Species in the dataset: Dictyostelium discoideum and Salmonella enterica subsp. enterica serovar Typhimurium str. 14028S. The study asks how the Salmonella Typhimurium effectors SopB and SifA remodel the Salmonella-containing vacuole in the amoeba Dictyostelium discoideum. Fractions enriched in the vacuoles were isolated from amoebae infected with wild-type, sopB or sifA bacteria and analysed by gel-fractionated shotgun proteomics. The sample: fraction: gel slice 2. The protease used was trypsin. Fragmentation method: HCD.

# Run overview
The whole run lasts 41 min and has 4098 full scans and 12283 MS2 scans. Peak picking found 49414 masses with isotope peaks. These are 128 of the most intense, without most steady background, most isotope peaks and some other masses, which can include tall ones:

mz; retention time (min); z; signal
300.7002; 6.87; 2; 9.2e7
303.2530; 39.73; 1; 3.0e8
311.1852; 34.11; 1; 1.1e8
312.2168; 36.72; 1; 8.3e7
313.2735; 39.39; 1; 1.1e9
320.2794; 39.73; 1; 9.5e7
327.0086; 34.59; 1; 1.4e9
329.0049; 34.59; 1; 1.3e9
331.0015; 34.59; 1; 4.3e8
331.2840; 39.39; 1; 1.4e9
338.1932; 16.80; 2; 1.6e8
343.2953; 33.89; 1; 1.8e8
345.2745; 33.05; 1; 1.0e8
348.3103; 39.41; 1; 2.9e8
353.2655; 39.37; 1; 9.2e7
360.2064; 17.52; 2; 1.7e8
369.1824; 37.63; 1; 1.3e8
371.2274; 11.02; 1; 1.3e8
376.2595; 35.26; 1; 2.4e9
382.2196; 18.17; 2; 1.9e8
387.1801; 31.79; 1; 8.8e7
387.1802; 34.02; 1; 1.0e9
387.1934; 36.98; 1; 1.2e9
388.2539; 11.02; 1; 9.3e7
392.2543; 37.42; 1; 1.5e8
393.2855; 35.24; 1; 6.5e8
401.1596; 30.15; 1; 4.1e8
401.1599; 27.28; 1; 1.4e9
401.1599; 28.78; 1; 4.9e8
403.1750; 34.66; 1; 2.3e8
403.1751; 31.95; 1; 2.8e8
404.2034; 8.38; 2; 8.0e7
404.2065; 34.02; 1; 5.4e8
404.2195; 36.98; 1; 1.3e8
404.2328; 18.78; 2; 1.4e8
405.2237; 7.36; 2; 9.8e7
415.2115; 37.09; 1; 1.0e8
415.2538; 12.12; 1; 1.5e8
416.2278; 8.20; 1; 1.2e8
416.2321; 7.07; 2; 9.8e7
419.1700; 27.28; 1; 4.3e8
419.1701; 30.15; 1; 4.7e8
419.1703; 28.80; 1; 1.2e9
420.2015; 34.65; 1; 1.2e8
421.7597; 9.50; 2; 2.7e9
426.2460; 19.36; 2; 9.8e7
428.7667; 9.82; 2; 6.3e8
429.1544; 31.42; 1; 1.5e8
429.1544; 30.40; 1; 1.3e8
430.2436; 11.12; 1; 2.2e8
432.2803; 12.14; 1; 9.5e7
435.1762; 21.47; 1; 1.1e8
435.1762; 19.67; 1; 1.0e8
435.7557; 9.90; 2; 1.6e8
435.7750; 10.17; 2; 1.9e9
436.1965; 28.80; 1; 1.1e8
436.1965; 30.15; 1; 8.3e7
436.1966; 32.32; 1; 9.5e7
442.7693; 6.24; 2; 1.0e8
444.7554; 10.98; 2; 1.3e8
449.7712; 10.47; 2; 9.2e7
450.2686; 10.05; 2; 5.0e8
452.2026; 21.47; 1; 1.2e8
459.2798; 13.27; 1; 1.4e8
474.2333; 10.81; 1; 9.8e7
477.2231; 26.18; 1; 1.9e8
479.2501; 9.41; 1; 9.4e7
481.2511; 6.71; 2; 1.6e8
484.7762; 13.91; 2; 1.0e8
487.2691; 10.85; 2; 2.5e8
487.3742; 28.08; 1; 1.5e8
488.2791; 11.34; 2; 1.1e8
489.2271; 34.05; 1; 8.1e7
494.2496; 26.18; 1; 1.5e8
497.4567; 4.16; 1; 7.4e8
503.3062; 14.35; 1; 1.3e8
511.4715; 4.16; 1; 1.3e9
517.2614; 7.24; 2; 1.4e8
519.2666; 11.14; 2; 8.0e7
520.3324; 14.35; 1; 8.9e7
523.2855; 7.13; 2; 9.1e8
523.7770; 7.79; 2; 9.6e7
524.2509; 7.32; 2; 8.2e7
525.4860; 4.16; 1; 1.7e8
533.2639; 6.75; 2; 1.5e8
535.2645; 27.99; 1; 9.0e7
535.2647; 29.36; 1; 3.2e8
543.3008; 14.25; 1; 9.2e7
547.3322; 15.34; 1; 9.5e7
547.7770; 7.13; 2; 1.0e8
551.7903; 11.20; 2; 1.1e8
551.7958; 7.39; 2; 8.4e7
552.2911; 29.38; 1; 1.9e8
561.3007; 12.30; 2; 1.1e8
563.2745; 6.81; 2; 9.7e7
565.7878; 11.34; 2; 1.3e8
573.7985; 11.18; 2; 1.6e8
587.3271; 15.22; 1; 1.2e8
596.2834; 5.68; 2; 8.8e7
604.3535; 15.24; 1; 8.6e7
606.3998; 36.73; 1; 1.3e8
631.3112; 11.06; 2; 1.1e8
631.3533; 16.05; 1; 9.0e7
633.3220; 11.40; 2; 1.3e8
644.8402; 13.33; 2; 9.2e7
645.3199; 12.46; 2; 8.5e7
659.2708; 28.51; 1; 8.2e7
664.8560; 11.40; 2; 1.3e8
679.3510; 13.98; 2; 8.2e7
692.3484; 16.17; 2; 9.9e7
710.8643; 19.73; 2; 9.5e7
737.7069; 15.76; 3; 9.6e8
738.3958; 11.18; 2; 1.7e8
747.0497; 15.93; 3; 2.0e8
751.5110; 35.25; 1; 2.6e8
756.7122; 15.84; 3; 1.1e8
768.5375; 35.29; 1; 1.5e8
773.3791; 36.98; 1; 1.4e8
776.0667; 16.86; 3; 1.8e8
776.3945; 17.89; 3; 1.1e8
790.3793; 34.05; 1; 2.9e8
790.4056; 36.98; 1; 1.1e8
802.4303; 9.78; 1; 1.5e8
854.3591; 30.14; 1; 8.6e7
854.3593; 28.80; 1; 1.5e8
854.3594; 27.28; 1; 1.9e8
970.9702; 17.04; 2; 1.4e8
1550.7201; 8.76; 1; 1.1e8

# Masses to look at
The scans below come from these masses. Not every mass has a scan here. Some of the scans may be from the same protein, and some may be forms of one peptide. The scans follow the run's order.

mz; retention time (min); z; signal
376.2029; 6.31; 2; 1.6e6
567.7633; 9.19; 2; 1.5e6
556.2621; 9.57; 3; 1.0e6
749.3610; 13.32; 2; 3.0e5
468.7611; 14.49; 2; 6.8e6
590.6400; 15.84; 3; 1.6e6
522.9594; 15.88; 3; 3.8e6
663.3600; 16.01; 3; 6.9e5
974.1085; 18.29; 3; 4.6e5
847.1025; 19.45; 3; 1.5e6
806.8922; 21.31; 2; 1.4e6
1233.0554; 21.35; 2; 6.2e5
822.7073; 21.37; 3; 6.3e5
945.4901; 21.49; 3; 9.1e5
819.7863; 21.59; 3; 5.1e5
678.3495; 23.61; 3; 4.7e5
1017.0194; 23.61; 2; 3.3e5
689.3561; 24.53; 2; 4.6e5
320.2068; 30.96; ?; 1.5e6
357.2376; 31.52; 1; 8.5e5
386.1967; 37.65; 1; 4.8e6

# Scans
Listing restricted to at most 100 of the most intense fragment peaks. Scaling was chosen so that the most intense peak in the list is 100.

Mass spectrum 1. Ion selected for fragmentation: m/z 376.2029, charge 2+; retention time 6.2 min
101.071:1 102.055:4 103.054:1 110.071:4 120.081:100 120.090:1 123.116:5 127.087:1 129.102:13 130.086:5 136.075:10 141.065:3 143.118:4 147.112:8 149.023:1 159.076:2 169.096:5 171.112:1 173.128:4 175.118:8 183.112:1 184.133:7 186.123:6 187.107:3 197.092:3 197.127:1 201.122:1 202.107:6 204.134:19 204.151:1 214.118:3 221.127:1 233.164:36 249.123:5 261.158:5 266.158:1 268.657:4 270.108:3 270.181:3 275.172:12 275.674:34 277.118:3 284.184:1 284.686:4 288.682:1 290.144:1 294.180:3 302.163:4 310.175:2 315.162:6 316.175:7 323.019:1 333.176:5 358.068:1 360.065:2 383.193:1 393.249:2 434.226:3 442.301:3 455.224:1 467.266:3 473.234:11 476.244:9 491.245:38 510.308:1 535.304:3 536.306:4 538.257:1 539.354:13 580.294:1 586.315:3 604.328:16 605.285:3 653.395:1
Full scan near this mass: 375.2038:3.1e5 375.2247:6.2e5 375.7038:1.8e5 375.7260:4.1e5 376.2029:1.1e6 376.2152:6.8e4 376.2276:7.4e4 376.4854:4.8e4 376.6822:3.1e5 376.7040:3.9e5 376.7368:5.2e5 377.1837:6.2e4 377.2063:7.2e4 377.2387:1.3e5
Assignments: 147.11 [y1]; 204.13 [y2]; 333.18 [y3]; 434.23 [y4]; 491.25 [y5]; 604.33 [y6]; 261.16 [b2]; 605.29 [b6]; 129.10 [y1-H2O]; 130.09 [y1-NH3]; 186.12 [y2-H2O]; 187.11 [y2-NH3]; 315.16 [y3-H2O]; 473.23 [y5-H2O]; 586.32 [y6-H2O]; 233.16 [a2]; 141.07 [GT-H2O internal]; 143.12 [LG-CO internal]; 159.08 [GT internal]; 171.11 [LG internal]; 102.06 [Imm-E]; 120.08 [Imm-F]
Top candidate: FLGTEGK
Confidence: almost certain
Other possibilities: none close
From: EGF-like domain-containing protein (DDB_G0270488, Q55E77)

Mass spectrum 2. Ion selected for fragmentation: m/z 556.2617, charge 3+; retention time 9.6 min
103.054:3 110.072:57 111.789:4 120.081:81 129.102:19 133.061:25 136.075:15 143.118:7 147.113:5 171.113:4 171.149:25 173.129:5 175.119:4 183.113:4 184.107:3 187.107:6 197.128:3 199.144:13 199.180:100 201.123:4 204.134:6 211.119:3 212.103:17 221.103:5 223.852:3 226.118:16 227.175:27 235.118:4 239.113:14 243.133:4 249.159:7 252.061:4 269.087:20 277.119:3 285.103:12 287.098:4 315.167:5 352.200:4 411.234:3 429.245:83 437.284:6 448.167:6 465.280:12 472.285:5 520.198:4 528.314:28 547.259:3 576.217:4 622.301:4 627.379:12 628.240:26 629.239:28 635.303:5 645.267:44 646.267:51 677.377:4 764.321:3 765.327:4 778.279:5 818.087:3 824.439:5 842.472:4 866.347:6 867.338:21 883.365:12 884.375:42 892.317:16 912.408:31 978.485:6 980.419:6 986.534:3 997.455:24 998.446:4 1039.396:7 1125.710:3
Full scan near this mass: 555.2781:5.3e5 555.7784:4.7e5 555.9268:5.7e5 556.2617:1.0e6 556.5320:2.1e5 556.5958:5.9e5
Assignments: 147.11 [y1]; 204.13 [y2]; 429.25 [y4]; 528.31 [y5]; 627.38 [y6]; 285.10 [b2]; 448.17 [b3]; 576.22 [b4]; 778.28 [b6]; 892.32 [b7]; 1039.40 [b8]; 520.20 [b8^2]; 129.10 [y1-H2O]; 187.11 [y2-NH3]; 315.17 [y3-NH3]; 411.23 [y4-H2O]; 221.10 [b2-CH4SO]; 110.07 [Imm-H]; 120.08 [Imm-F]; 136.08 [Imm-Y]
Top candidate: M[+15.9949]HYQSDNFVVPQGK isolated at M+1
Confidence: almost certain
Other possibilities: none close
From: EGF-like domain-containing protein (DDB_G0270488, Q55E77)

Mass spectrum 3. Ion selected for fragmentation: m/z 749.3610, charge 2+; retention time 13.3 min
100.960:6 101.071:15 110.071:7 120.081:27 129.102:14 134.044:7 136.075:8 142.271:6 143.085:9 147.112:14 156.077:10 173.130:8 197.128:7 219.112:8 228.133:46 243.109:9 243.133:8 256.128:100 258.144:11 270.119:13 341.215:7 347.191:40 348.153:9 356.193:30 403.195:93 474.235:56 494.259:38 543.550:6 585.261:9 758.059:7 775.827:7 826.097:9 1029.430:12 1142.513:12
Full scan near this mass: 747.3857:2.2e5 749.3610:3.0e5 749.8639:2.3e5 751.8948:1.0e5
Assignments: 156.08 [y1]; 270.12 [y2]; 585.26 [y5]; 1029.43 [y9]; 1142.51 [y10]; 228.13 [b2]; 356.19 [b3]; 101.07 [Imm-Q]; 110.07 [Imm-H]
Top candidate: LNQLDTVEDSINH
Confidence: almost certain
Other possibilities: none close
From: Cationic amino acid transporter C-terminal domain-containing protein (ctrC, Q54F04)

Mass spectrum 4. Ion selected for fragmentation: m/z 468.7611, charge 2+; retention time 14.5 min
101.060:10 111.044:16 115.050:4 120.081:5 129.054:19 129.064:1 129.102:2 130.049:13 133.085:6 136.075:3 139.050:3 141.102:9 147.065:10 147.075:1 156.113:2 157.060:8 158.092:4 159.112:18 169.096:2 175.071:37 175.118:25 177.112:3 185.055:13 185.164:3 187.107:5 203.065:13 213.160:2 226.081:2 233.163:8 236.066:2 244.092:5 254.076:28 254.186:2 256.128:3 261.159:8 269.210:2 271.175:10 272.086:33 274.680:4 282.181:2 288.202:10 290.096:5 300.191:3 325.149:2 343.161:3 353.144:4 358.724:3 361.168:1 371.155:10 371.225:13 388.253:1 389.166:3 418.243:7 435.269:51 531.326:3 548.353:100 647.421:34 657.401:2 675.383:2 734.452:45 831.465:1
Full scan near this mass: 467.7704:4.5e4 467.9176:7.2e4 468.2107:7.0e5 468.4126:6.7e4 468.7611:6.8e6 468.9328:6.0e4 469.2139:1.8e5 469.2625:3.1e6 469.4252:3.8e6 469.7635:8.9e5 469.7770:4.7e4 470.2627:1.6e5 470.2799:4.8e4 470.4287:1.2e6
Assignments: 175.12 [y1]; 288.20 [y2]; 435.27 [y3]; 548.35 [y4]; 274.68 [y4^2]; 647.42 [y5]; 734.45 [y6]; 203.07 [b2]; 290.10 [b3]; 389.17 [b4]; 158.09 [y1-NH3]; 271.18 [y2-NH3]; 418.24 [y3-NH3]; 531.33 [y4-NH3]; 358.72 [y6-H2O^2]; 185.06 [b2-H2O]; 272.09 [b3-H2O]; 371.16 [b4-H2O]; 175.07 [a2]; 361.17 [a4]; 159.11 [SV-CO internal]; 169.10 [SV-H2O internal]; 185.16 [VI-CO internal]; 187.11 [SV internal]; 213.16 [VI internal]; 233.16 [IF-CO internal]; 261.16 [IF internal]; 282.18 [SVI-H2O internal]; 300.19 [SVI internal]; 120.08 [Imm-F]
Top candidate: DSSVIFLR
Confidence: almost certain
Other possibilities: none close
From: EGF-like domain-containing protein (DDB_G0270488, Q55E77)

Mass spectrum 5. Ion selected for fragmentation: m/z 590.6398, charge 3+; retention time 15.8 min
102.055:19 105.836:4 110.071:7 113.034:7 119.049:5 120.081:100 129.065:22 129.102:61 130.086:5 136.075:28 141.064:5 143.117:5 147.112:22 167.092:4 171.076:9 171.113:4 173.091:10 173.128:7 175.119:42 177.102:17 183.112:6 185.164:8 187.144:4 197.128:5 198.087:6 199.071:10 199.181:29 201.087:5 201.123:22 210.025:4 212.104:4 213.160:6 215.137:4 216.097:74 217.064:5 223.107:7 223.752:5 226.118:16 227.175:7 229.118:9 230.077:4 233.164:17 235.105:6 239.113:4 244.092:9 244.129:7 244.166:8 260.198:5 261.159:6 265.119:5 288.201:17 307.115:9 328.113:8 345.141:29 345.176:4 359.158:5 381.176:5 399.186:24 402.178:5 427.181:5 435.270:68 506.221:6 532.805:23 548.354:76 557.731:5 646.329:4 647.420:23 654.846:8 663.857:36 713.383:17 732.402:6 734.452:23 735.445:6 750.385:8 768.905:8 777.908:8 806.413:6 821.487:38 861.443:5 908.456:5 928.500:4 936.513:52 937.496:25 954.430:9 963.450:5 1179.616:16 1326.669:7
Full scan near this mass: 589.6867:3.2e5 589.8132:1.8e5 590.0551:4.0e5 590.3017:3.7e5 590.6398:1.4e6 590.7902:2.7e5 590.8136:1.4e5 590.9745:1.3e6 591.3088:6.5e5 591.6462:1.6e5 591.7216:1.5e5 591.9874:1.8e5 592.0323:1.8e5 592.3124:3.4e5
Relative to scan 4, the neutral mass is about 833.39 Da heavier. Recurring here: that scan's y1, y2, y3, y4, y5 and y6.
Assignments: 175.12 [y1]; 288.20 [y2]; 435.27 [y3]; 548.35 [y4]; 647.42 [y5]; 734.45 [y6]; 821.49 [y7]; 936.51 [y8]; 532.81 [y9^2]; 1179.62 [y10]; 663.86 [y11^2]; 713.38 [y12^2]; 777.91 [y13^2]; 216.10 [b2]; 345.14 [b3]; 654.85 [y11-H2O^2]; 768.91 [y13-H2O^2]; 198.09 [b2-H2O]; 199.07 [b2-NH3]; 328.11 [b3-NH3]; 427.18 [b4-NH3]; 185.16 [VI-CO internal]; 201.12 [EV-CO internal]; 213.16 [VI internal]; 229.12 [EV internal]; 233.16 [IF-CO internal]; 244.09 [NE internal]; 244.13 [DK internal]; 261.16 [IF internal]; 506.22 [FDKD internal]; 102.06 [Imm-E]; 120.08 [Imm-F]
Top candidate: TNEVFDKDSSVIFLR
Confidence: almost certain
Other possibilities: none close
From: EGF-like domain-containing protein (DDB_G0270488, Q55E77)

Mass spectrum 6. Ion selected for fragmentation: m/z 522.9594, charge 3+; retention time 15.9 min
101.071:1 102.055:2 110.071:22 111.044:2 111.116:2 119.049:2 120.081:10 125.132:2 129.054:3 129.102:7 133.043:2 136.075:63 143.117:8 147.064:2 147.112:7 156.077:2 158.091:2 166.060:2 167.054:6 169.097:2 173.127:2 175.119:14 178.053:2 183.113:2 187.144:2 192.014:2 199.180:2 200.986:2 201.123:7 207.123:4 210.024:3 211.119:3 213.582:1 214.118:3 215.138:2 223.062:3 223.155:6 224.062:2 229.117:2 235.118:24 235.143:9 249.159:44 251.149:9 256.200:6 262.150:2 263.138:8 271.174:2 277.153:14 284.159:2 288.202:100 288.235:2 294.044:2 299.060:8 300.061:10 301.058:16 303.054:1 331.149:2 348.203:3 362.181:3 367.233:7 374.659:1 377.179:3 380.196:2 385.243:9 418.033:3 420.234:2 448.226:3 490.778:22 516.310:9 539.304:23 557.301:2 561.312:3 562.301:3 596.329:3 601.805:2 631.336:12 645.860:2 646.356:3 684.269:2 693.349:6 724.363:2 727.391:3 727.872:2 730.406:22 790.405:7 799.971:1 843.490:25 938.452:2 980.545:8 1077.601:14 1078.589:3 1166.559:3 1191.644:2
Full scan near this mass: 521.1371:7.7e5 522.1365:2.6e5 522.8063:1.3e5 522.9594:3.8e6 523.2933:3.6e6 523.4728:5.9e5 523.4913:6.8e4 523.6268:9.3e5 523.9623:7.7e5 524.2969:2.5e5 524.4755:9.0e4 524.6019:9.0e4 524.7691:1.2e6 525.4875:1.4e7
Assignments: 175.12 [y1]; 288.20 [y2]; 516.31 [y4]; 631.34 [y5]; 730.41 [y6]; 843.49 [y7]; 980.55 [y8]; 490.78 [y8^2]; 1077.60 [y9]; 539.30 [y9^2]; 1191.64 [y10]; 596.33 [y10^2]; 645.86 [y11^2]; 727.39 [y12^2]; 277.15 [b2]; 158.09 [y1-NH3]; 271.17 [y2-NH3]; 249.16 [a2]; 201.12 [DI-CO internal]; 207.12 [PH-CO internal]; 214.12 [VN internal]; 223.16 [HI-CO internal]; 229.12 [DI internal]; 235.12 [PH internal]; 235.14 [YV-CO internal]; 251.15 [HI internal]; 263.14 [YV internal]; 348.20 [PHI internal]; 377.18 [YVN internal]; 448.23 [VNPH internal]; 110.07 [Imm-H]; 136.08 [Imm-Y]; 646.36 [y11^2 M+1]
Top candidate: IYVNPHIVDIDIR
Confidence: almost certain
Other possibilities: none close
From: EGF-like domain-containing protein (DDB_G0270488, Q55E77)

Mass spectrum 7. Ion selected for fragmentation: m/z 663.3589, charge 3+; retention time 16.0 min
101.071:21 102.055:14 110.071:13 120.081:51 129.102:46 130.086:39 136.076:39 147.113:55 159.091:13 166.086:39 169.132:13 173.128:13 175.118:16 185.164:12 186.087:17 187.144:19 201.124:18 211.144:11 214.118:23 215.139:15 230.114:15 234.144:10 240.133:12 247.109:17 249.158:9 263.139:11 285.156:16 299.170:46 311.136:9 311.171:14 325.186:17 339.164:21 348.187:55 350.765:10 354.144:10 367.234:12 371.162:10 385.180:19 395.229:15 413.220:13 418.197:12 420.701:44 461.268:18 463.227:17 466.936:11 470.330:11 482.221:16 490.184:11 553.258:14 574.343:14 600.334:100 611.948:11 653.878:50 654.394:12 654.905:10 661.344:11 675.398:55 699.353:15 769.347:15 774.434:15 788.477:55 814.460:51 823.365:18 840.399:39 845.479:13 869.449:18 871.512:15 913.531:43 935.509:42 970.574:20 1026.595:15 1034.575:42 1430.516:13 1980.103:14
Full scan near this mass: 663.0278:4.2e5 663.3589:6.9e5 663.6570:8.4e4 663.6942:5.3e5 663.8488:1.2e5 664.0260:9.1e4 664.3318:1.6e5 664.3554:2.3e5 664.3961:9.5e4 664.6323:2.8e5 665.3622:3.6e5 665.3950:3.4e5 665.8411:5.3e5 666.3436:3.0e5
Assignments: 147.11 [y1]; 234.14 [y2]; 348.19 [y3]; 461.27 [y4]; 675.40 [y6]; 788.48 [y7]; 935.51 [y8]; 1034.58 [y9]; 574.34 [y10^2]; 214.12 [b2]; 285.16 [b3]; 413.22 [b4]; 769.35 [b7]; 840.40 [b8]; 129.10 [y1-H2O]; 130.09 [y1-NH3]; 166.09 [y3-NH3^2]; 823.37 [b8-NH3]; 299.17 [NAI internal]; 101.07 [Imm-Q]
Top candidate: VNAQQNNAIVM[+15.9949]ITLINSK isolated at M+1
Confidence: almost certain
Other possibilities: none close
From: EGF-like domain-containing protein (DDB_G0270488, Q55E77)

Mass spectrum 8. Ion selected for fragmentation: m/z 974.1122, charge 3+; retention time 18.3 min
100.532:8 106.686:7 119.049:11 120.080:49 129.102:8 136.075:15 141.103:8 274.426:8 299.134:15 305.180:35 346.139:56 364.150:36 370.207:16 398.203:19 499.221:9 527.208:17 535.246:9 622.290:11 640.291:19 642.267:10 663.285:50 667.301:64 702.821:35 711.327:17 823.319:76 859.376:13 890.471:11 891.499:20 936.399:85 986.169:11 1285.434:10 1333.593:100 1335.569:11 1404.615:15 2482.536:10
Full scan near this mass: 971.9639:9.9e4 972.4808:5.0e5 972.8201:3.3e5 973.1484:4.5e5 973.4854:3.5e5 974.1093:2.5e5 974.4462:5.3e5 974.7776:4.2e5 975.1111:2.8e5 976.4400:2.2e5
Assignments: 305.18 [y3]; 663.29 [y7]; 823.32 [y8]; 936.40 [y9]; 1333.59 [y13]; 667.30 [y13^2]; 1404.62 [y14]; 702.82 [y14^2]; 364.15 [b3]; 527.21 [b4]; 640.29 [b5]; 711.33 [b6]; 129.10 [y1-H2O]; 346.14 [b3-H2O]; 622.29 [b5-H2O]; 299.13 [PSN internal]; 398.20 [PSNV internal]; 120.08 [Imm-F]; 136.08 [Imm-Y]
Top candidate: DTFYLASQSSSDTIAPSNVIC[+57.0215]GADDGTK
Confidence: highly likely
Other possibilities: none close
From: EGF-like domain-containing protein (DDB_G0270488, Q55E77)

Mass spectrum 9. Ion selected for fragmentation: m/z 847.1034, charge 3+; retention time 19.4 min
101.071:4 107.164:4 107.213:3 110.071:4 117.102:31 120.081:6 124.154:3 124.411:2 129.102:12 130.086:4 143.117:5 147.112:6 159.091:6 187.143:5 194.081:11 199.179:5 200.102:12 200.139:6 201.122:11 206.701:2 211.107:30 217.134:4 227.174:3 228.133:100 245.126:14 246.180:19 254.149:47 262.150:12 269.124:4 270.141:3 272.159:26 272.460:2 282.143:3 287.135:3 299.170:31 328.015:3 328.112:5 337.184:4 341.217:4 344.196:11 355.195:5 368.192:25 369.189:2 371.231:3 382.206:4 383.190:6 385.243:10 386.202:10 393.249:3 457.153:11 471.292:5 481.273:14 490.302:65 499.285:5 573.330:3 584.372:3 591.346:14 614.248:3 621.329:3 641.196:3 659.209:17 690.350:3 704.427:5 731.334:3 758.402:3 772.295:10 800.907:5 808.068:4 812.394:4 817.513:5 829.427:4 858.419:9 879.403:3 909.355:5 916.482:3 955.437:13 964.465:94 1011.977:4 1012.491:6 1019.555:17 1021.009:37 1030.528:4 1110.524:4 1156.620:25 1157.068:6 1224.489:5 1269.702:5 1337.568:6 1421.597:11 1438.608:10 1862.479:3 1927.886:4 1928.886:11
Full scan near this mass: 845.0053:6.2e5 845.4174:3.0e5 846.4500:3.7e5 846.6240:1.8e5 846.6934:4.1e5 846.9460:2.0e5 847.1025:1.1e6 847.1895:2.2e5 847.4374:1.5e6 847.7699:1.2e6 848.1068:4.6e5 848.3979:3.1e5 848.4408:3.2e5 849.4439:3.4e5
Assignments: 147.11 [y1]; 246.18 [y2]; 393.25 [y3]; 490.30 [y4]; 591.35 [y5]; 704.43 [y6]; 817.51 [y7]; 1019.56 [y9]; 1156.62 [y10]; 1269.70 [y11]; 800.91 [y14^2]; 858.42 [y15^2]; 1927.89 [y17]; 964.47 [y17^2]; 1021.01 [y18^2]; 228.13 [b2]; 299.17 [b3]; 386.20 [b4]; 499.29 [b5]; 129.10 [y1-H2O]; 130.09 [y1-NH3]; 573.33 [y5-H2O]; 1012.49 [y18-NH3^2]; 211.11 [b2-NH3]; 282.14 [b3-NH3]; 368.19 [b4-H2O]; 481.27 [b5-H2O]; 200.14 [a2]; 471.29 [a5]; 199.18 [IL-CO internal]; 200.10 [QA internal]; 201.12 [SI internal]; 217.13 [PF-CO internal]; 227.17 [IL internal]; 245.13 [PF internal]; 254.15 [ASI-H2O internal]; 269.12 [QAS-H2O internal]; 272.16 [ASI internal]; 287.14 [QAS internal]; 328.11 [PDD internal]; 344.20 [PFV internal]; 385.24 [ASIL internal]; 457.15 [PDDE internal]; 659.21 [PDDESD internal]; 101.07 [Imm-Q]; 110.07 [Imm-H]; 120.08 [Imm-F]
Top candidate: VQASILPDDESDIHSDILTPFVK
Confidence: almost certain
Other possibilities: none close
From: EGF-like domain-containing protein (DDB_G0270488, Q55E77)

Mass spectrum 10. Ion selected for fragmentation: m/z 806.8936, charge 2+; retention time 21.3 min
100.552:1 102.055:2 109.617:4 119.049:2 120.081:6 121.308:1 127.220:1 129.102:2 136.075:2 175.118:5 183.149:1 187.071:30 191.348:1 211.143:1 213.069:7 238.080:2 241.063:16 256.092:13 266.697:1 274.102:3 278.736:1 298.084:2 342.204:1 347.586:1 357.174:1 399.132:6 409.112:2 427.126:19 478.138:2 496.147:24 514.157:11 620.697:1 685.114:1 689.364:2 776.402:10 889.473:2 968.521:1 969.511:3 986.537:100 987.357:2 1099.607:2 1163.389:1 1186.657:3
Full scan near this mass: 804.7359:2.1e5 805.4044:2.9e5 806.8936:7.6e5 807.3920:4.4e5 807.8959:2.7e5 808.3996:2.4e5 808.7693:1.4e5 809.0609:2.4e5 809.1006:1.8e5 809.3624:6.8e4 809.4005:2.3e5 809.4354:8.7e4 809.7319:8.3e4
Assignments: 175.12 [y1]; 689.36 [y5]; 776.40 [y6]; 986.54 [y8]; 1186.66 [y10]; 241.06 [b2]; 298.08 [b3]; 427.13 [b4]; 514.16 [b5]; 968.52 [y8-H2O]; 969.51 [y8-NH3]; 409.11 [b4-H2O]; 496.15 [b5-H2O]; 213.07 [a2]; 399.13 [a4]; 183.15 [IP-CO internal]; 187.07 [GE internal]; 211.14 [IP internal]; 256.09 [GES-H2O internal]; 274.10 [GES internal]; 102.06 [Imm-E]
Top candidate: C[+39.9949]PGESIPLSWNTIR
Confidence: more likely than not
Other possibilities: none close
From: EGF-like domain-containing protein (DDB_G0270488, Q55E77), if the peptide is right

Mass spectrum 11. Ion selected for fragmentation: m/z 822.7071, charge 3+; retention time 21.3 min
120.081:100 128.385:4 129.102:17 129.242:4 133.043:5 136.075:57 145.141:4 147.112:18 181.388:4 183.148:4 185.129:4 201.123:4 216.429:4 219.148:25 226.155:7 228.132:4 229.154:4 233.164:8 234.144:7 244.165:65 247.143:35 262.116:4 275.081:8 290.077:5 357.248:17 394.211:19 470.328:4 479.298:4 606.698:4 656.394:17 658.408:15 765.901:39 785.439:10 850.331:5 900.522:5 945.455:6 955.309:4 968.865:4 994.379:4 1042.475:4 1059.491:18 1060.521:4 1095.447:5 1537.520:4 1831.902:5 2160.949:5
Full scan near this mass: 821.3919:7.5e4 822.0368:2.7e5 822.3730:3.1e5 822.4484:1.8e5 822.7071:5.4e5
Assignments: 147.11 [y1]; 244.17 [y2]; 357.25 [y3]; 470.33 [y4]; 656.39 [y6]; 785.44 [y7]; 247.14 [b2]; 394.21 [b3]; 129.10 [y1-H2O]; 226.16 [y2-H2O]; 1042.48 [y9-NH3]; 219.15 [a2]; 228.13 [IN internal]; 262.12 [FN internal]; 275.08 [NC[+57.0215] internal]; 290.08 [C[+57.0215]E internal]; 120.08 [Imm-F]; 133.04 [Imm-C(cam)]; 136.08 [Imm-Y]
Top candidate: FVFINDDEDYFNC[+57.0215]EGEILPK isolated at M+2
Confidence: almost certain
Other possibilities: none close
From: EGF-like domain-containing protein (DDB_G0270488, Q55E77)

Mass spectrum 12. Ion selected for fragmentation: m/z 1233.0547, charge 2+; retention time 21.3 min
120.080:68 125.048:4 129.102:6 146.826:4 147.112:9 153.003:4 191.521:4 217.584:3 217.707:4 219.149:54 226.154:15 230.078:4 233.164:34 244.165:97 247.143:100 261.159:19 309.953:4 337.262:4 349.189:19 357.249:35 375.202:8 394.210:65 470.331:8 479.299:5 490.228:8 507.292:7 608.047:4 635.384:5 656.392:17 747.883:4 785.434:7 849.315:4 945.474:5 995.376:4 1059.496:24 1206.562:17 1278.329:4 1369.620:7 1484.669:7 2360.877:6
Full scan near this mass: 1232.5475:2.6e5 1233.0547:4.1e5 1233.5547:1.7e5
Assignments: 147.11 [y1]; 244.17 [y2]; 357.25 [y3]; 470.33 [y4]; 656.39 [y6]; 785.43 [y7]; 945.47 [y8]; 1059.50 [y9]; 1206.56 [y10]; 1369.62 [y11]; 1484.67 [y12]; 247.14 [b2]; 394.21 [b3]; 507.29 [b4]; 129.10 [y1-H2O]; 226.15 [y2-H2O]; 219.15 [a2]; 479.30 [a4]; 230.08 [ND internal]; 233.16 [FI-CO internal]; 261.16 [FI internal]; 375.20 [FIN internal]; 490.23 [FIND internal]; 120.08 [Imm-F]
Top candidate: FVFINDDEDYFNC[+57.0215]EGEILPK isolated at M+1
Confidence: almost certain
Other possibilities: none close
From: EGF-like domain-containing protein (DDB_G0270488, Q55E77)

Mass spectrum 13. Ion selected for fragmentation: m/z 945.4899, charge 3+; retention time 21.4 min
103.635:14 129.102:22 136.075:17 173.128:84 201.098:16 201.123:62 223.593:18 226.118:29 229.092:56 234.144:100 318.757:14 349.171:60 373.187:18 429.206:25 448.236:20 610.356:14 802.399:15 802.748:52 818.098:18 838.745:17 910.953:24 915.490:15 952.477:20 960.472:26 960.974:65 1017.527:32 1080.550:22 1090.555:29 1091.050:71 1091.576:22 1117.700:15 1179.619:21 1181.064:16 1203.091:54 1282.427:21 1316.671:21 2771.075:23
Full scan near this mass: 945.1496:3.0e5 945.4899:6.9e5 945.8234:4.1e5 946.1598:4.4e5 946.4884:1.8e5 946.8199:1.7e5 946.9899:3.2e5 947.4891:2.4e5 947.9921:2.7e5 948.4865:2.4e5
Assignments: 234.14 [y2]; 349.17 [y3]; 448.24 [y4]; 952.48 [y8]; 1080.55 [y9]; 1179.62 [y10]; 1316.67 [y11]; 910.95 [y15^2]; 1090.56 [y18^2]; 201.12 [b2]; 429.21 [b4]; 129.10 [y1-H2O]; 173.13 [a2]; 201.10 [NN-CO internal]; 226.12 [PQ internal]; 229.09 [NN internal]; 373.19 [PQF internal]; 136.08 [Imm-Y]; 1091.05 [y18^2 M+1]
Top candidate: SLNNPQFLVNNYLHVQDLYLVDSK isolated at M+1
Confidence: more likely than not
Other possibilities: SLNNPQFLVN[+0.9840]NYLHVQDLYLVDSK (less likely); SLNNPQFLVNN[+0.9840]YLHVQDLYLVDSK (less likely)
From: EGF-like domain-containing protein (DDB_G0270488, Q55E77)

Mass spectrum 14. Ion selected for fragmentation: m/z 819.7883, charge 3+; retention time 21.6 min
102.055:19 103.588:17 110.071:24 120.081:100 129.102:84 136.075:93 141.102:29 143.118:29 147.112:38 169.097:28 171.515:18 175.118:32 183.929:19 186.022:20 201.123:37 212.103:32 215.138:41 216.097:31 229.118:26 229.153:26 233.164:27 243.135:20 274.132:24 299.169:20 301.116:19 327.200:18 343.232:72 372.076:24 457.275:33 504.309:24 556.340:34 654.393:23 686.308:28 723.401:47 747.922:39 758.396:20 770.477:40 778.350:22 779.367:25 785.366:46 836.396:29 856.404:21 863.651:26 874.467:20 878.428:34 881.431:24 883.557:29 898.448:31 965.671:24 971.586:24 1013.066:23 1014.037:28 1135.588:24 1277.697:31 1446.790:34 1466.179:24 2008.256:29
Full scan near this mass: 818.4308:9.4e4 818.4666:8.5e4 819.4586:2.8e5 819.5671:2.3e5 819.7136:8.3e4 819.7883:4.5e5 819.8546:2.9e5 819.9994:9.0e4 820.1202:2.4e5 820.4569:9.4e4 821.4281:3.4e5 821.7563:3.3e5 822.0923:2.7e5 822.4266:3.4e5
Assignments: 147.11 [y1]; 343.23 [y3]; 457.28 [y4]; 556.34 [y5]; 770.48 [y7]; 883.56 [y8]; 1277.70 [y12]; 723.40 [y14^2]; 216.10 [b2]; 686.31 [b6]; 785.37 [b7]; 898.45 [b8]; 129.10 [y1-H2O]; 229.15 [y2-NH3]; 881.43 [b8-NH3]; 327.20 [INV internal]; 102.06 [Imm-E]; 136.08 [Imm-Y]
Top candidate: NTNEINVILPAGSYSLTIVNPVK isolated at M+1
Confidence: almost certain
Other possibilities: none close
From: EGF-like domain-containing protein (DDB_G0270488, Q55E77)

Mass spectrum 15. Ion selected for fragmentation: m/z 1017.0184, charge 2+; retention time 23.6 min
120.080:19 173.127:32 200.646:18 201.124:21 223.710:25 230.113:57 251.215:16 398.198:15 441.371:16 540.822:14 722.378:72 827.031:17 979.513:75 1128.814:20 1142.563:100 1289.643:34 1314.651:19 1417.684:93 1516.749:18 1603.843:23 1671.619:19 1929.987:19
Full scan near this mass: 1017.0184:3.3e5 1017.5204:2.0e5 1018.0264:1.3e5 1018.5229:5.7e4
Assignments: 722.38 [y6]; 979.51 [y9]; 1142.56 [y10]; 1289.64 [y11]; 1417.68 [y12]; 1516.75 [y13]; 1603.84 [y14]; 201.12 [b2]; 173.13 [a2]; 230.11 [TQ internal]; 120.08 [Imm-F]
Top candidate: TVTQSVQFYSAVASEFLR
Confidence: highly likely
Other possibilities: none close
From: EGF-like domain-containing protein (DDB_G0270488, Q55E77)

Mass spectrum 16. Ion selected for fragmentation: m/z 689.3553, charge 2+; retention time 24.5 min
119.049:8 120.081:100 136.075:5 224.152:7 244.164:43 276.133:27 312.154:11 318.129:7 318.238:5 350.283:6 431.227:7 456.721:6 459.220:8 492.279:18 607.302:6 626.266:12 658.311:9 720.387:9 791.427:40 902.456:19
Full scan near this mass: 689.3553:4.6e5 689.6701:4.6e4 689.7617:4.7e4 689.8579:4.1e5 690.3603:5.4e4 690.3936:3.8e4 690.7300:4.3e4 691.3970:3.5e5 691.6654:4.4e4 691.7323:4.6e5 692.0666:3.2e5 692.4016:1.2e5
Assignments: 244.16 [y2]; 492.28 [y4]; 607.30 [y5]; 720.39 [y6]; 791.43 [y7]; 312.15 [b3]; 459.22 [b4]; 658.31 [b6]; 902.46 [y8-NH3]; 431.23 [a4]; 276.13 [FQ internal]; 120.08 [Imm-F]
Top candidate: [-17.0265]-QSIFQALDTFPK
Confidence: almost certain
Other possibilities: none close
From: Glycine dehydrogenase (decarboxylating), mitochondrial (gcvP, Q54KM7)

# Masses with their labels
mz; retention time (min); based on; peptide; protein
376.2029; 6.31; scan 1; FLGTEGK; EGF-like domain-containing protein (Q55E77)
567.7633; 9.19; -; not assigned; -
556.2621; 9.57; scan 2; M[+15.9949]HYQSDNFVVPQGK isolated at M+1; EGF-like domain-containing protein (Q55E77)
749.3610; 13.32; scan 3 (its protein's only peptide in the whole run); LNQLDTVEDSINH; ctrC (rests on one peptide)
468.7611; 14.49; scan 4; DSSVIFLR; EGF-like domain-containing protein (Q55E77)
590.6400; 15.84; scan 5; TNEVFDKDSSVIFLR; EGF-like domain-containing protein (Q55E77)
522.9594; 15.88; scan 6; IYVNPHIVDIDIR; EGF-like domain-containing protein (Q55E77)
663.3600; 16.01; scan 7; VNAQQNNAIVM[+15.9949]ITLINSK isolated at M+1; EGF-like domain-containing protein (Q55E77)
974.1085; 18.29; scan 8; DTFYLASQSSSDTIAPSNVIC[+57.0215]GADDGTK; EGF-like domain-containing protein (Q55E77)
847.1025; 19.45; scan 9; VQASILPDDESDIHSDILTPFVK; EGF-like domain-containing protein (Q55E77)
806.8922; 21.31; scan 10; C[+39.9949]PGESIPLSWNTIR (uncertain); EGF-like domain-containing protein (Q55E77), if the peptide is right
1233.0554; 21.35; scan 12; FVFINDDEDYFNC[+57.0215]EGEILPK isolated at M+1; EGF-like domain-containing protein (Q55E77)
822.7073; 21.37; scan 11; FVFINDDEDYFNC[+57.0215]EGEILPK isolated at M+2; EGF-like domain-containing protein (Q55E77)
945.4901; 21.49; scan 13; SLNNPQFLVNNYLHVQDLYLVDSK isolated at M+1 (uncertain); EGF-like domain-containing protein (Q55E77)
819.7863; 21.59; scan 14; NTNEINVILPAGSYSLTIVNPVK isolated at M+1; EGF-like domain-containing protein (Q55E77)
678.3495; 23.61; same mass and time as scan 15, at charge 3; TVTQSVQFYSAVASEFLR; EGF-like domain-containing protein (Q55E77)
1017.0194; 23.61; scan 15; TVTQSVQFYSAVASEFLR; EGF-like domain-containing protein (Q55E77)
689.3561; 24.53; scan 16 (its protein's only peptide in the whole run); [-17.0265]-QSIFQALDTFPK; gcvP (rests on one peptide)
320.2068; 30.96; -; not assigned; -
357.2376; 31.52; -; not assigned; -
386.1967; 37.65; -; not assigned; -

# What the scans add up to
- Scans 1, 2, 4, 5, 6, 7, 8, 9, 11, 12, 13, 14 and 15: 12 peptides of EGF-like domain-containing protein (DDB_G0270488, Q55E77). These scans cover residues 2011-2054, 2070-2102, 2192-2209, 2301-2321, 2339-2351, 2612-2634, 2776-2798 and 3183-3210 of its 3534 residues. Scan 10 may belong here too.